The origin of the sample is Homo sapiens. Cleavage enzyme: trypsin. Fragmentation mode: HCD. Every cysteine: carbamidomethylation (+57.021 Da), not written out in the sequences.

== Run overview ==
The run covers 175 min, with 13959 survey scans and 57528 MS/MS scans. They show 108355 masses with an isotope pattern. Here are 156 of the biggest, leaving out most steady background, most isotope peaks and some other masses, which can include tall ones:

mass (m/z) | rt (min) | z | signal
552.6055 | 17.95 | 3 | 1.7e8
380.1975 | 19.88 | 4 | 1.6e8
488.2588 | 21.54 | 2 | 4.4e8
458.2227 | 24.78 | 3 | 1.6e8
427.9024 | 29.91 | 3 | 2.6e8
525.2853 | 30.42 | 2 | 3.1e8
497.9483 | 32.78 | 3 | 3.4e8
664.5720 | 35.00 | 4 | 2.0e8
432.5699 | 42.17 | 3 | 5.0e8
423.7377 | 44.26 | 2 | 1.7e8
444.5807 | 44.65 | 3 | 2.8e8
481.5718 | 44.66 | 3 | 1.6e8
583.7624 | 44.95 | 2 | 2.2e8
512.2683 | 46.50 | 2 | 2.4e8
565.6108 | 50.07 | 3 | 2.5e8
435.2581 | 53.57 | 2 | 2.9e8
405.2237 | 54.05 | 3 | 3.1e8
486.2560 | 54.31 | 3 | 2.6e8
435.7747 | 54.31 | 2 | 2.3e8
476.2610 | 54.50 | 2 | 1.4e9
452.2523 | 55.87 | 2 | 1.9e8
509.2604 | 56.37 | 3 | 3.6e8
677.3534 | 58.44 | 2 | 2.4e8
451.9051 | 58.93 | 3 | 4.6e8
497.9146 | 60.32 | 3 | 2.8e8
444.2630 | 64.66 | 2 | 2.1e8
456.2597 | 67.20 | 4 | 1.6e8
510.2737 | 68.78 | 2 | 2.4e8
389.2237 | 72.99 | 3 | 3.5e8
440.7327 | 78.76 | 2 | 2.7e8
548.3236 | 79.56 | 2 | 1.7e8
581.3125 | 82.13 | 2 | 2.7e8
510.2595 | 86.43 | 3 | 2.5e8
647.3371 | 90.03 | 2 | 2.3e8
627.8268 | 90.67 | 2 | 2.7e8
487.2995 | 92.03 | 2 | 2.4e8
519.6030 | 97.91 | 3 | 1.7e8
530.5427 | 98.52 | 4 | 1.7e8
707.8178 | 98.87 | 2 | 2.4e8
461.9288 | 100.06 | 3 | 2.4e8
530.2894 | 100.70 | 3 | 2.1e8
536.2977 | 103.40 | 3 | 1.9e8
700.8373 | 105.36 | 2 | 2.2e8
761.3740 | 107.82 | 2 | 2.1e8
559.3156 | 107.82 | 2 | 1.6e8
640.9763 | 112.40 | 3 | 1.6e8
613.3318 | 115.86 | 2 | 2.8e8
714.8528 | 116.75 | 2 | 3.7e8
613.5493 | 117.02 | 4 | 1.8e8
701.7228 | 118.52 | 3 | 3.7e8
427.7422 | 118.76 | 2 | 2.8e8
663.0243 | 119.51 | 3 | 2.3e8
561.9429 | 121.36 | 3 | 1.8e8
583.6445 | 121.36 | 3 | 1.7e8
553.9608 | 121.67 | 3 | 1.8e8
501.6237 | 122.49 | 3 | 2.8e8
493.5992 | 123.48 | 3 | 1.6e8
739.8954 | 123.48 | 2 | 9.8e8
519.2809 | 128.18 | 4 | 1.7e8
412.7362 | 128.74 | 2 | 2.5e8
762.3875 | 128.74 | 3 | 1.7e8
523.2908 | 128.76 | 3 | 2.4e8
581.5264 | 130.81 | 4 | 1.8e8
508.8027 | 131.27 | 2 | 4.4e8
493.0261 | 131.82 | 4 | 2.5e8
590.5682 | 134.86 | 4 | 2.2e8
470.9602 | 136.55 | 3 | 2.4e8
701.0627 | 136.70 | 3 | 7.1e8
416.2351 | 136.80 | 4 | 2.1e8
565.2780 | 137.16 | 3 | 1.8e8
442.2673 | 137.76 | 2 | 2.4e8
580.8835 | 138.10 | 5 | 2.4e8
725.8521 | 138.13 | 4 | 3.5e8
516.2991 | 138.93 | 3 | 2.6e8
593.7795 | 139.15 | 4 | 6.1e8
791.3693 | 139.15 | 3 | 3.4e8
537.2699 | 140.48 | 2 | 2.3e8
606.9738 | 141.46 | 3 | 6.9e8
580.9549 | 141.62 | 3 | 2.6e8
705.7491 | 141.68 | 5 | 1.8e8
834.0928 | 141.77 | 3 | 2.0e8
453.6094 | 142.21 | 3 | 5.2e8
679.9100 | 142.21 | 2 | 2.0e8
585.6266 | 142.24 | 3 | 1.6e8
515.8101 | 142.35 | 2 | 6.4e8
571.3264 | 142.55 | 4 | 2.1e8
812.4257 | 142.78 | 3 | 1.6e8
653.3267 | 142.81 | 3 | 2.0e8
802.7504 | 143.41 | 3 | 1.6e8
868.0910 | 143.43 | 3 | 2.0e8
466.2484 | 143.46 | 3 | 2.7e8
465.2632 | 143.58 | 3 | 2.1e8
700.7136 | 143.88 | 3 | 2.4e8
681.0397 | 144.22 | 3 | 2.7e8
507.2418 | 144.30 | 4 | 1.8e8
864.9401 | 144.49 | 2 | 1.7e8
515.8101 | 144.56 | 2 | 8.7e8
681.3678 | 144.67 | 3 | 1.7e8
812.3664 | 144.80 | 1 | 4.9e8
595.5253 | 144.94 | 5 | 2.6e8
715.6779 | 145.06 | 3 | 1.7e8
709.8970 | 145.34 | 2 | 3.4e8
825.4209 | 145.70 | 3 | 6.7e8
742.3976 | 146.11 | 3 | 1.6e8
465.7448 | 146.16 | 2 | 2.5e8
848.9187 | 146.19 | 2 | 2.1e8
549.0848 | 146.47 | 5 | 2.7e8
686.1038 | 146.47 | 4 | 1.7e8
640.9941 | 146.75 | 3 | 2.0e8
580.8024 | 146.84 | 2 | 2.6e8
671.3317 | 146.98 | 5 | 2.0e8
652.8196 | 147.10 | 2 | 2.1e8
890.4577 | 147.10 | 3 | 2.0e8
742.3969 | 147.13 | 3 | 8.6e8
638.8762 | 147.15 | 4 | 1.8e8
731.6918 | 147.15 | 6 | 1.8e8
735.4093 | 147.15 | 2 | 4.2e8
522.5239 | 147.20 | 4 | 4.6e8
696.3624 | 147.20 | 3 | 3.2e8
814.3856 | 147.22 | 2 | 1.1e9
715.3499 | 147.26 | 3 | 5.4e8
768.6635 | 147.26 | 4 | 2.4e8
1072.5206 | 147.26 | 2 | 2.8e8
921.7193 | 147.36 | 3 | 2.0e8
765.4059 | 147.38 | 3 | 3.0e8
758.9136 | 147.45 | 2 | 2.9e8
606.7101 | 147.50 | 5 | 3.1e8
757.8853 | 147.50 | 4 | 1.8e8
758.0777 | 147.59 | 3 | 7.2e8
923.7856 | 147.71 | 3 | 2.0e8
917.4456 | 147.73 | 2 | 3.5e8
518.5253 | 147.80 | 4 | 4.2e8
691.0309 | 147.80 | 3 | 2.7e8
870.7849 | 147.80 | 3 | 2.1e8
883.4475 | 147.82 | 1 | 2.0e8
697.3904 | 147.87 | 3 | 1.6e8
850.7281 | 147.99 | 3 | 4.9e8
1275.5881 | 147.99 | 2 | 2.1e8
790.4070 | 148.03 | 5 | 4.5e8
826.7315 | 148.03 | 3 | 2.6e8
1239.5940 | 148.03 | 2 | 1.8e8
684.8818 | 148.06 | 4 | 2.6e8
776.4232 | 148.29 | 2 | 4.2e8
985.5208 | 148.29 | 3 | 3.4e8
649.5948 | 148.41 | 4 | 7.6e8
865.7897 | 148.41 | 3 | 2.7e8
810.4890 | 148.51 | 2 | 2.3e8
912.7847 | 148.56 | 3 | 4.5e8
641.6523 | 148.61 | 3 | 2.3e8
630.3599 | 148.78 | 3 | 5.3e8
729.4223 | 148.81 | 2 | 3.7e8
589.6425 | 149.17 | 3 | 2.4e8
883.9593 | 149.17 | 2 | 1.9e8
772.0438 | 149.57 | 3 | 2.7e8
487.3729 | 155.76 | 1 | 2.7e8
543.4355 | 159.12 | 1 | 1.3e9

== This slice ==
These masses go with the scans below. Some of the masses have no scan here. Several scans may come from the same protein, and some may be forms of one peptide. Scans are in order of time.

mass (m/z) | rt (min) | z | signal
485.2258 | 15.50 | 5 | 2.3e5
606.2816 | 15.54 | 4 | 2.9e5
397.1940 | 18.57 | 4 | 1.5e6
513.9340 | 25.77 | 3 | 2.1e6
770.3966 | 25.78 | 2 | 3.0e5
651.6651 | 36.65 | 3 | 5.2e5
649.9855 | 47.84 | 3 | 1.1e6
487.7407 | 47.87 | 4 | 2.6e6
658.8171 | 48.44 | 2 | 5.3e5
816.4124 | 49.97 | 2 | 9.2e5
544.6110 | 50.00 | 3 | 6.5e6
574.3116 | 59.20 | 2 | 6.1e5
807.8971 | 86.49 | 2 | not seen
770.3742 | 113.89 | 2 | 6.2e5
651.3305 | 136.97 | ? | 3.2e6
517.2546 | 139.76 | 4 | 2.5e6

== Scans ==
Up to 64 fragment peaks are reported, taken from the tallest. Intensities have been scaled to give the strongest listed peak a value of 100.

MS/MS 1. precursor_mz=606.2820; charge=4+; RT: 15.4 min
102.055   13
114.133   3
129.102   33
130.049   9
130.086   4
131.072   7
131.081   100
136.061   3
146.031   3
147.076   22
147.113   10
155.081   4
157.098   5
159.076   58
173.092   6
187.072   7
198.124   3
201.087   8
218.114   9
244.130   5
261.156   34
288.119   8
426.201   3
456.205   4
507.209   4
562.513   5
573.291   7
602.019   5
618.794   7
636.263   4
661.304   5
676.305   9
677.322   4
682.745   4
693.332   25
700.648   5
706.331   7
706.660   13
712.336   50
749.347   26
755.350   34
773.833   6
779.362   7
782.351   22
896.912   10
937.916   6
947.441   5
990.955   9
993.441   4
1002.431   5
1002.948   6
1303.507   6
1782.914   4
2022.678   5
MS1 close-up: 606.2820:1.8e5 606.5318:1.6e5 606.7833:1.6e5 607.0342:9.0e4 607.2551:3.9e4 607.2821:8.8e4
Call: SAEGPSTTKPDDKEQSKEMN[+0.9840]NK
Assignment confidence: 98%
Alternative assignments: none
Labelled peaks: 147.113 y1, 261.156 y2, 131.081 y2 2+, 636.263 y5, 426.201 y7 2+, 618.794 y10 2+, 676.305 y11 2+, 782.351 y13 2+, 896.912 y15 2+, 947.441 y16 2+, 990.955 y17 2+, 693.332 y18 3+, 712.336 y19 3+, 755.350 y20 3+, 159.076 b2, 288.119 b3, 129.102 y1-H2O, 130.086 y1-NH3, 244.130 y2-NH3, 773.833 y13-NH3 2+, 602.019 parent-NH3 4+, 155.081 internal GP, 173.092 internal AE-CO, 187.072 internal EG, 201.087 internal AE, 456.205 internal KPDD, 102.055 E immonium

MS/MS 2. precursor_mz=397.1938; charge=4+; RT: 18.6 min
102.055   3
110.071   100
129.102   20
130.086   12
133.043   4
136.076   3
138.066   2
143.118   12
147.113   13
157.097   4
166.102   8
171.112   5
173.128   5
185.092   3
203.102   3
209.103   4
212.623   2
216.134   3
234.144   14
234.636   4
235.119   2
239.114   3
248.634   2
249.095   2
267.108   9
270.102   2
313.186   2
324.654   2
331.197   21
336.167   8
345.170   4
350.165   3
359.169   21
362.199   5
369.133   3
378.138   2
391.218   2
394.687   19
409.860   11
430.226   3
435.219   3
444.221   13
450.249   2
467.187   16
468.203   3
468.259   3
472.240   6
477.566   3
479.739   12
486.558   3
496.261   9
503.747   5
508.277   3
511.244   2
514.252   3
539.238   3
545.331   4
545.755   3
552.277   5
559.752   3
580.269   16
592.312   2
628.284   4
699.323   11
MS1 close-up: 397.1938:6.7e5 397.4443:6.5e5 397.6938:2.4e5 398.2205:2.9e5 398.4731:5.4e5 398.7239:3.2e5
Call: HEEAIHAVACHPSK
Assignment confidence: 99%
Alternative assignments: none
Labelled peaks: 147.113 y1, 234.144 y2, 331.197 y3, 166.102 y3 2+, 468.259 y4, 628.284 y5, 699.323 y6, 350.165 y6 2+, 435.219 y8 2+, 503.747 y9 2+, 336.167 y9 3+, 267.108 b2, 467.187 b4, 580.269 b5, 359.169 b6 2+, 394.687 b7 2+, 444.221 b8 2+, 479.739 b9 2+, 559.752 b10 2+, 129.102 y1-H2O, 130.086 y1-NH3, 216.134 y2-H2O, 313.186 y3-H2O, 157.097 y3-H2O 2+, 450.249 y4-H2O, 249.095 b2-H2O, 378.138 b3-H2O, 239.114 a2, 552.277 a5, 143.118 internal AV-CO, 171.112 internal AV, 185.092 internal PS, 209.103 internal HA, 235.119 internal HP, 369.133 internal ACH, 468.203 internal VACH, 102.055 E immonium, 110.071 H immonium, 133.043 C(cam) immonium

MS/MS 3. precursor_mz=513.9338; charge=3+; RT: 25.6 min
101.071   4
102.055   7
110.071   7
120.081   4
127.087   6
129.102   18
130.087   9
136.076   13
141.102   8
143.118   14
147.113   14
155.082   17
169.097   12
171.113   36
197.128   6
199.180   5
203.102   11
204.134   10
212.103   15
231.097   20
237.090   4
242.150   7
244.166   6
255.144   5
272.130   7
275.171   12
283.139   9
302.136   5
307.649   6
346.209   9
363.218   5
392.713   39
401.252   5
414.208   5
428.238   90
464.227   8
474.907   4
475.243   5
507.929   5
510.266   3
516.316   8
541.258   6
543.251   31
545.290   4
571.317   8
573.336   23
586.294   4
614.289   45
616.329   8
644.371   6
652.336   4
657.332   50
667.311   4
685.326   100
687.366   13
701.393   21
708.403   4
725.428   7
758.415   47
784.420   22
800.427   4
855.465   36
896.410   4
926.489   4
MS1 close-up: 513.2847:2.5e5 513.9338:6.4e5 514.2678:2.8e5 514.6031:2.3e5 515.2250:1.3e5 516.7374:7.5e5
Call: REQEAAPGGAGGLAAGK
Assignment confidence: 99%
Alternative assignments: none
Labelled peaks: 147.113 y1, 204.134 y2, 275.171 y3, 346.209 y4, 516.316 y6, 573.336 y7, 644.371 y8, 701.393 y9, 758.415 y10, 855.465 y11, 428.238 y11 2+, 414.208 b3, 543.251 b4, 272.130 b4 2+, 614.289 b5, 307.649 b5 2+, 685.326 b6, 541.258 b12 2+, 129.102 y1-H2O, 130.087 y1-NH3, 667.311 b6-H2O, 586.294 a5, 657.332 a6, 507.929 parent-H2O 3+, 127.087 internal PG-CO, 141.102 internal AP-CO, 143.118 internal GL-CO, 155.082 internal PG, 169.097 internal AP, 171.113 internal GL, 212.103 internal PGG, 242.150 internal GLA, 283.139 internal APGG, 101.071 Q immonium, 102.055 E immonium

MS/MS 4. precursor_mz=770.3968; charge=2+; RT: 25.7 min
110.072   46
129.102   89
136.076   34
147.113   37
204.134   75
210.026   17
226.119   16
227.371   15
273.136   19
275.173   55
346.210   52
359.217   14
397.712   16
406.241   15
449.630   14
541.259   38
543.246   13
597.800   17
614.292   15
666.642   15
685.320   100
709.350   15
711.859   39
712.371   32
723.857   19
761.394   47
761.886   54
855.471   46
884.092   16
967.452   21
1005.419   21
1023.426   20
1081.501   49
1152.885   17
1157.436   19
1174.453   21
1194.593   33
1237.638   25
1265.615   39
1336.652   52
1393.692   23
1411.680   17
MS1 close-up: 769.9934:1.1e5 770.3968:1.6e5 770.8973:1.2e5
The same neutral mass as scan 3, in a different charge state and at about the same time. Recurring here: that scan's b5, b6, b12 2+, y1, y2, y3, y4 and y11.
Call: REQEAAPGGAGGLAAGK
Assignment confidence: 99%
Alternative assignments: none
Labelled peaks: 147.113 y1, 204.134 y2, 275.173 y3, 346.210 y4, 855.471 y11, 543.246 b4, 614.292 b5, 685.320 b6, 967.452 b10, 1081.501 b12, 541.259 b12 2+, 1194.593 b13, 597.800 b13 2+, 1265.615 b14, 1336.652 b15, 1393.692 b16, 129.102 y1-H2O, 1237.638 y15-NH3, 761.394 parent-H2O 2+, 761.886 parent-NH3 2+, 226.119 internal APG

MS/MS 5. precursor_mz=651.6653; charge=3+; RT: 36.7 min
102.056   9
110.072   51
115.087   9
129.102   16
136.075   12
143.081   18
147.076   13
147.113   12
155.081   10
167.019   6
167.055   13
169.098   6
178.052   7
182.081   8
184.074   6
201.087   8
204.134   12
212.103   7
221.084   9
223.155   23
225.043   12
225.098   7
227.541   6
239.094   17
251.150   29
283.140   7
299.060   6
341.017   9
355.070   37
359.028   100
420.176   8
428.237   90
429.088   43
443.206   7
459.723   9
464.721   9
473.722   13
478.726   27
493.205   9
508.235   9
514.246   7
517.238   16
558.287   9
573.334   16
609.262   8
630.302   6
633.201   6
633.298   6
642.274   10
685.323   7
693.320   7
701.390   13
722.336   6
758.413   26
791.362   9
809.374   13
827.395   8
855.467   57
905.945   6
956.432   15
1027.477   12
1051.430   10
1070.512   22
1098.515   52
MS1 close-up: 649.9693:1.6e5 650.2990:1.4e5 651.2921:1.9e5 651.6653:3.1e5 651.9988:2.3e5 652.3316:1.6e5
Relative to scan 3, the neutral mass is about 413.19 Da heavier. Shared peaks include scan 3's y1, y2, y7, y9, y10, y11 and y11 2+. Moved by the same mass, divided by the ion's charge: that scan's b3 to 827.395 (b8 here), b4 to 956.432 (b9 here), b4 2+ to 478.726 (b9 2+ here), b5 to 1027.477 (b10 here), b5 2+ to 514.246 (b10 2+ here).
Call: AAAEAREQEAAPGGAGGLAAGK
Assignment confidence: 90%
Alternative assignments: none
Labelled peaks: 147.113 y1, 204.134 y2, 573.334 y7, 701.390 y9, 758.413 y10, 855.467 y11, 428.237 y11 2+, 905.945 y20 2+, 143.081 b2, 827.395 b8, 956.432 b9, 478.726 b9 2+, 1027.477 b10, 514.246 b10 2+, 1098.515 b11, 129.102 y1-H2O, 115.087 a2, 212.103 internal PGG, 283.140 internal APGG, 102.056 E immonium

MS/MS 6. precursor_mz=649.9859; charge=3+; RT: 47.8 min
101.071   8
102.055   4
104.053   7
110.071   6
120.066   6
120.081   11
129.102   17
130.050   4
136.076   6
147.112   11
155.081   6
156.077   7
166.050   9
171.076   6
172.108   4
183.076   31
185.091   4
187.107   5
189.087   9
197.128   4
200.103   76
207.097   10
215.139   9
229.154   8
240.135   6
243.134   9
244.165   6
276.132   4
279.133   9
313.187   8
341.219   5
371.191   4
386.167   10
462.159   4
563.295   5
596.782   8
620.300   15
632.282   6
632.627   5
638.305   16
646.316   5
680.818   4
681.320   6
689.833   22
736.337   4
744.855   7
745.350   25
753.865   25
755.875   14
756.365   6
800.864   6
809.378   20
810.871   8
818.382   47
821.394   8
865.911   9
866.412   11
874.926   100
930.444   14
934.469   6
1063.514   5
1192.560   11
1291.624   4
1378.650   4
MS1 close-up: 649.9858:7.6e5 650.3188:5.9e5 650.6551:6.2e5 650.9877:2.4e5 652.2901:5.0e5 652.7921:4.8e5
Call: AQLEQSVEENKERMEK
Assignment confidence: 99%
Alternative assignments: none
Labelled peaks: 147.112 y1, 563.295 y4, 934.469 y7, 1063.514 y8, 1192.560 y9, 596.782 y9 2+, 1291.624 y10, 646.316 y10 2+, 1378.650 y11, 689.833 y11 2+, 753.865 y12 2+, 818.382 y13 2+, 874.926 y14 2+, 200.103 b2, 313.187 b3, 129.102 y1-H2O, 681.320 y11-NH3 2+, 744.855 y12-H2O 2+, 745.350 y12-NH3 2+, 809.378 y13-H2O 2+, 865.911 y14-H2O 2+, 866.412 y14-NH3 2+, 930.444 y15-NH3 2+, 183.076 b2-NH3, 620.300 b11-NH3 2+, 172.108 a2, 187.107 internal SV, 215.139 internal LE-CO, 243.134 internal LE, 371.191 internal QLE, 101.071 Q immonium, 102.055 E immonium, 104.053 M immonium

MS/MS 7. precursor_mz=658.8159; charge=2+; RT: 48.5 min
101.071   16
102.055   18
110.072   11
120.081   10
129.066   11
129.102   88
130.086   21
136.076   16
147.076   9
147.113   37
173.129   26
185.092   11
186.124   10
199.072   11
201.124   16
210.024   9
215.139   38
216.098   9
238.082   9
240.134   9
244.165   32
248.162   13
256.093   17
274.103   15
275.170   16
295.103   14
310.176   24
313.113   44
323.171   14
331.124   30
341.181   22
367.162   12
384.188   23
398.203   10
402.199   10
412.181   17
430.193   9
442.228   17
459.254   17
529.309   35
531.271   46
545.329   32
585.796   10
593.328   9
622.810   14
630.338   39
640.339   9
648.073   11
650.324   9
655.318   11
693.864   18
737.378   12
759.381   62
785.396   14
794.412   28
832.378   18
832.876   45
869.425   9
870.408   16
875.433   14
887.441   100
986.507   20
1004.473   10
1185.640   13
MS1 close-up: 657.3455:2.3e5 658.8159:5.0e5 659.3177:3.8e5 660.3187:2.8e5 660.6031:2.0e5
Call: ESNVQEVRCPV
Assignment confidence: 99%
Alternative assignments: none
Labelled peaks: 215.139 y2, 531.271 y4, 630.338 y5, 759.381 y6, 887.441 y7, 986.507 y8, 331.124 b3, 430.193 b4, 869.425 y7-H2O, 870.408 y7-NH3, 199.072 b2-H2O, 313.113 b3-H2O, 412.181 b4-H2O, 102.055 a1, 402.199 a4, 101.071 Q immonium

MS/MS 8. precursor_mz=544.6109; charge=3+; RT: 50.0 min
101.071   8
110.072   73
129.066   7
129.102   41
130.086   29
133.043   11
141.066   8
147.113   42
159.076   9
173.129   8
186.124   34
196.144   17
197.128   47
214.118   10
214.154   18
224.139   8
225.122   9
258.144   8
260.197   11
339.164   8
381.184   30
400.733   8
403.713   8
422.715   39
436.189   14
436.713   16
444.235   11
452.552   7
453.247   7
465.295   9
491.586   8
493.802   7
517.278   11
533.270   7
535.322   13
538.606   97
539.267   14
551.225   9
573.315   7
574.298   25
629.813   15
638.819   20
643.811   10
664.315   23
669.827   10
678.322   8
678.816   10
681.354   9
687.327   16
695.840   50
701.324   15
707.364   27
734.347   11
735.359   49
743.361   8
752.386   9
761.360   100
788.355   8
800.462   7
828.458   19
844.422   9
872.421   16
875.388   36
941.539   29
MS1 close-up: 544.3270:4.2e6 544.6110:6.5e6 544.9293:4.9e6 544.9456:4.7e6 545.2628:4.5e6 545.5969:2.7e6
Call: QLNENQVRTLCEK
Assignment confidence: 99%
Alternative assignments: none
Labelled peaks: 147.113 y1, 436.189 y3, 403.713 y6 2+, 453.247 y7 2+, 517.278 y8 2+, 574.298 y9 2+, 638.819 y10 2+, 695.840 y11 2+, 752.386 y12 2+, 743.361 b12 2+, 129.102 y1-H2O, 130.086 y1-NH3, 258.144 y2-H2O, 629.813 y10-H2O 2+, 687.327 y11-NH3 2+, 224.139 b2-H2O, 225.122 b2-NH3, 339.164 b3-NH3, 533.270 b9-H2O 2+, 669.827 b11-H2O 2+, 734.347 b12-H2O 2+, 101.071 a1, 214.154 a2, 538.606 parent-H2O 3+, 133.043 C(cam) immonium

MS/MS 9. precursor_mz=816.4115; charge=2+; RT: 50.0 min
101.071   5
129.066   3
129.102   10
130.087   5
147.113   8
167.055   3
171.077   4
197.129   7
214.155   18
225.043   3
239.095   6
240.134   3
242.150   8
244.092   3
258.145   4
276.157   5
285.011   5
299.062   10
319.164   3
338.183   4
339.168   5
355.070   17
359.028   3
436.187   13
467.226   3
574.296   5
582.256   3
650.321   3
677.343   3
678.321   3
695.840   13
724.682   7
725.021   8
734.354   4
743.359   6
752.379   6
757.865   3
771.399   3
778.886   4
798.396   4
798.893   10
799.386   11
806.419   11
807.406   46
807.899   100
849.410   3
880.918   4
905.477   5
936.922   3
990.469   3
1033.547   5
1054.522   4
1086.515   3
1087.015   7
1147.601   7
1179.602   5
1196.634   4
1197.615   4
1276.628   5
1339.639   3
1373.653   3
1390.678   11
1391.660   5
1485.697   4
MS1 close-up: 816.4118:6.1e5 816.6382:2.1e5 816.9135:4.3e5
Same neutral mass as scan 8, in a different charge state and at about the same time. Recurring here: scan 8's b12 2+, y1, y3, y9 2+, y11 2+ and y12 2+.
Call: QLNENQVRTLCEK
Assignment confidence: 99%
Alternative assignments: none
Labelled peaks: 147.113 y1, 276.157 y2, 436.187 y3, 650.321 y5, 806.419 y6, 905.477 y7, 1033.547 y8, 1147.601 y9, 574.296 y9 2+, 1276.628 y10, 1390.678 y11, 695.840 y11 2+, 752.379 y12 2+, 242.150 b2, 1196.634 b10, 1485.697 b12, 743.359 b12 2+, 129.102 y1-H2O, 130.087 y1-NH3, 258.145 y2-H2O, 1373.653 y11-NH3, 338.183 b3-H2O, 339.168 b3-NH3, 467.226 b4-H2O, 582.256 b5-NH3, 1179.602 b10-NH3, 1339.639 b11-NH3, 734.354 b12-H2O 2+, 101.071 a1, 214.155 a2, 807.406 parent-H2O 2+, 807.899 parent-NH3 2+, 244.092 internal NE

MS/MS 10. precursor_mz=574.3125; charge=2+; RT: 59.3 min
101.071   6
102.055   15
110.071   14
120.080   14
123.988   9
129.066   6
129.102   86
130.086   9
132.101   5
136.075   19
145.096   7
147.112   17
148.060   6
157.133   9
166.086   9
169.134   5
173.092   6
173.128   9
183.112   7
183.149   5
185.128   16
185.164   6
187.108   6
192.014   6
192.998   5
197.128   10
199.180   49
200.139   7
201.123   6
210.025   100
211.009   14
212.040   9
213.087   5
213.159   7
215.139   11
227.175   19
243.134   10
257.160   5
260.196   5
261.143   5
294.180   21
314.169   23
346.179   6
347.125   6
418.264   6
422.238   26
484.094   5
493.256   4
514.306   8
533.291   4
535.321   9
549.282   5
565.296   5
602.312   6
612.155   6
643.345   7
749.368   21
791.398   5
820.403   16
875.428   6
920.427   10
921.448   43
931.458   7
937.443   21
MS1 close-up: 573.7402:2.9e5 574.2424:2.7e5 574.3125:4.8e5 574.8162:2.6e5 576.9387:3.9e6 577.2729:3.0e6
Call: LLTASEDGTLK
Assignment confidence: 99%
Alternative assignments: none
Labelled peaks: 147.112 y1, 260.196 y2, 418.264 y4, 533.291 y5, 749.368 y7, 820.403 y8, 921.448 y9, 227.175 b2, 129.102 y1-H2O, 130.086 y1-NH3, 199.180 a2, 102.055 E immonium

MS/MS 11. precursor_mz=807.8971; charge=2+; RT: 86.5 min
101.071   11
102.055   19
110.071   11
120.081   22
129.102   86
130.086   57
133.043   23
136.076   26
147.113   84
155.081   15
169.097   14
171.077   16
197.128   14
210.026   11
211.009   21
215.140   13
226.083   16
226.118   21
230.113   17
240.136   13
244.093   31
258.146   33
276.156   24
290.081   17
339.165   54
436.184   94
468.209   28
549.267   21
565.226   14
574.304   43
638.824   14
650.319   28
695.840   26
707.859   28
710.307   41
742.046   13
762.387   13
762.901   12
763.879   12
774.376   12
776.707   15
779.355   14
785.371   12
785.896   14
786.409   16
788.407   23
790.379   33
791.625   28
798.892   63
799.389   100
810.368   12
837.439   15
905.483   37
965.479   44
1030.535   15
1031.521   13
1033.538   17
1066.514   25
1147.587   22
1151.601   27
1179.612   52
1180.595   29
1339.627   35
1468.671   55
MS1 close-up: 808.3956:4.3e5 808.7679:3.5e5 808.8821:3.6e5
Relative to scan 9, the neutral mass is about 17.03 Da lighter. Recurring here: scan 9's y2, y3, y5, y7, y8, y9, y9 2+ and y11 2+. Shifted by that mass: that scan's b10 to 1179.612, b12 to 1468.671.
Call: [-17.0265]-QLNENQVRTLCEK
Assignment confidence: 99%
Alternative assignments: none
Labelled peaks: 147.113 y1, 276.156 y2, 436.184 y3, 549.267 y4, 650.319 y5, 905.483 y7, 1033.538 y8, 1147.587 y9, 574.304 y9 2+, 638.824 y10 2+, 695.840 y11 2+, 339.165 b3, 468.209 b4, 710.307 b6, 965.479 b8, 1066.514 b9, 1179.612 b10, 1339.627 b11, 1468.671 b12, 129.102 y1-H2O, 130.086 y1-NH3, 258.146 y2-H2O, 788.407 y6-H2O, 565.226 b5-NH3, 197.128 a2, 798.892 parent-H2O 2+, 799.389 parent-NH3 2+, 215.140 internal TL, 226.083 internal NE-H2O, 244.093 internal NE, 290.081 internal CE, 101.071 Q immonium, 102.055 E immonium, 133.043 C(cam) immonium

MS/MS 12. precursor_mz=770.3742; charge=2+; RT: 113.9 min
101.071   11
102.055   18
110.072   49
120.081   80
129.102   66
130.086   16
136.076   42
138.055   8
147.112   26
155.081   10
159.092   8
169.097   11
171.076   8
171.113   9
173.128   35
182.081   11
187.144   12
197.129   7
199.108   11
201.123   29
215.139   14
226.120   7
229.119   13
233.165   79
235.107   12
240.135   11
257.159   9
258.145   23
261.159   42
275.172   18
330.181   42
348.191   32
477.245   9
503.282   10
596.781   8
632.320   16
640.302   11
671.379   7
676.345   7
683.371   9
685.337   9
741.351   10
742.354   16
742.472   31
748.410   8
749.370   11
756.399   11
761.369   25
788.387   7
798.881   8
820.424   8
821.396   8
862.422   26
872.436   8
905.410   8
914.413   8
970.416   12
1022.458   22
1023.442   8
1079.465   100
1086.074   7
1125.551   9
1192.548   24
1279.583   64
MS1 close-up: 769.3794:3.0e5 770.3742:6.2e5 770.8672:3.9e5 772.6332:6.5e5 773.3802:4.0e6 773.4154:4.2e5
Call: LFSLGCTEEEVQK
Assignment confidence: 99%
Alternative assignments: none
Labelled peaks: 147.112 y1, 275.172 y2, 503.282 y4, 632.320 y5, 761.369 y6, 862.422 y7, 1022.458 y8, 1079.465 y9, 1192.548 y10, 596.781 y10 2+, 1279.583 y11, 640.302 y11 2+, 261.159 b2, 348.191 b3, 129.102 y1-H2O, 130.086 y1-NH3, 257.159 y2-H2O, 258.145 y2-NH3, 330.181 b3-H2O, 233.165 a2, 171.113 internal LG, 173.128 internal SL-CO, 201.123 internal SL, 229.119 internal EV, 235.107 internal FS, 101.071 Q immonium, 102.055 E immonium, 120.081 F immonium

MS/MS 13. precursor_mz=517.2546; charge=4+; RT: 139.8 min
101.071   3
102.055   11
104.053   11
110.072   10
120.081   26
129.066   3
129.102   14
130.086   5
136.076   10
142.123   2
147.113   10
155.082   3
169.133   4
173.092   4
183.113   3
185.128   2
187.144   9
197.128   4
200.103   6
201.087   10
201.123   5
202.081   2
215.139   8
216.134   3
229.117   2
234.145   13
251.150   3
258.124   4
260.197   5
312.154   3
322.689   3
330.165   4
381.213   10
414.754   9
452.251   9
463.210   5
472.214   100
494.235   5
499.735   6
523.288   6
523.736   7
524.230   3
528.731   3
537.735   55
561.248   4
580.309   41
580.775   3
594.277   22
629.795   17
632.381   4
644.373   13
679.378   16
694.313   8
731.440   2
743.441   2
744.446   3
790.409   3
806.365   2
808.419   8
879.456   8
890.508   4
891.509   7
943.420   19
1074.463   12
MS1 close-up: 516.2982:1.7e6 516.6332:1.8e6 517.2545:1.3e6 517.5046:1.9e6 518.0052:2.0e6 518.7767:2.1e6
Call: HGRSTTTSDMIAEVGAAFSK
Assignment confidence: 99%
Alternative assignments: none
Labelled peaks: 147.113 y1, 234.145 y2, 381.213 y3, 452.251 y4, 523.288 y5, 580.309 y6, 679.378 y7, 808.419 y8, 879.456 y9, 943.420 b9, 472.214 b9 2+, 1074.463 b10, 537.735 b10 2+, 594.277 b11 2+, 629.795 b12 2+, 694.313 b13 2+, 463.210 b13 3+, 129.102 y1-H2O, 130.086 y1-NH3, 216.134 y2-H2O, 790.409 y8-H2O, 528.731 b10-H2O 2+, 101.071 internal GA-CO, 129.066 internal GA, 173.092 internal AE-CO, 185.128 internal IA, 200.103 internal GAA, 201.087 internal AE, 201.123 internal EV-CO, 229.117 internal EV, 102.055 E immonium, 104.053 M immonium, 110.072 H immonium, 120.081 F immonium

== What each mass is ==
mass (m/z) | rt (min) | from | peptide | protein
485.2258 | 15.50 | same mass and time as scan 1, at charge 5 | SAEGPSTTKPDDKEQSKEMN[+0.9840]NK | MAP6
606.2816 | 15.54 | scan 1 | SAEGPSTTKPDDKEQSKEMN[+0.9840]NK | MAP6
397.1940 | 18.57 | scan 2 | HEEAIHAVACHPSK | STRN4
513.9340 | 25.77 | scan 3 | REQEAAPGGAGGLAAGK | MAP6
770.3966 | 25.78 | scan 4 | REQEAAPGGAGGLAAGK | MAP6
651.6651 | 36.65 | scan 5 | AAAEAREQEAAPGGAGGLAAGK | MAP6
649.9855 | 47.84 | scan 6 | AQLEQSVEENKERMEK | PPP1R9B
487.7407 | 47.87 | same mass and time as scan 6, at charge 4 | AQLEQSVEENKERMEK | PPP1R9B
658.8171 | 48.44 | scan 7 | ESNVQEVRCPV | PPP2CB (or a close relative)
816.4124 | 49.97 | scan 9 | QLNENQVRTLCEK | PPP2CB
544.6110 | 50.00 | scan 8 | QLNENQVRTLCEK | PPP2CB
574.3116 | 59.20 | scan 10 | LLTASEDGTLK | STRN4
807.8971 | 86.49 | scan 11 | [-17.0265]-QLNENQVRTLCEK | PPP2CB
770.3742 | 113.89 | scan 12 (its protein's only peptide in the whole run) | LFSLGCTEEEVQK | MTERF1 (rests on one peptide)
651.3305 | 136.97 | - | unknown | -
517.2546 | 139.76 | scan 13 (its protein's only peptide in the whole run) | HGRSTTTSDMIAEVGAAFSK | NAXD (rests on one peptide)

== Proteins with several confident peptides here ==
- Scans 1, 3, 4 and 5: 3 peptides of Microtubule-associated protein 6 (MAP6, Q96JE9). These scans cover residues 208-229 and 412-433 of its 813 residues.
- Scans 2 and 10: 2 peptides of Striatin-4 (STRN4, Q9NRL3). These scans cover residues 453-463 and 724-737 of its 753 residues.
- Scans 7, 8, 9 and 11: 2 peptides of Serine/threonine-protein phosphatase 2A catalytic subunit beta isoform (PPP2CB, P62714). These scans cover residues 22-34 and 42-52 of its 309 residues. 1 of the peptides could also come from a close relative.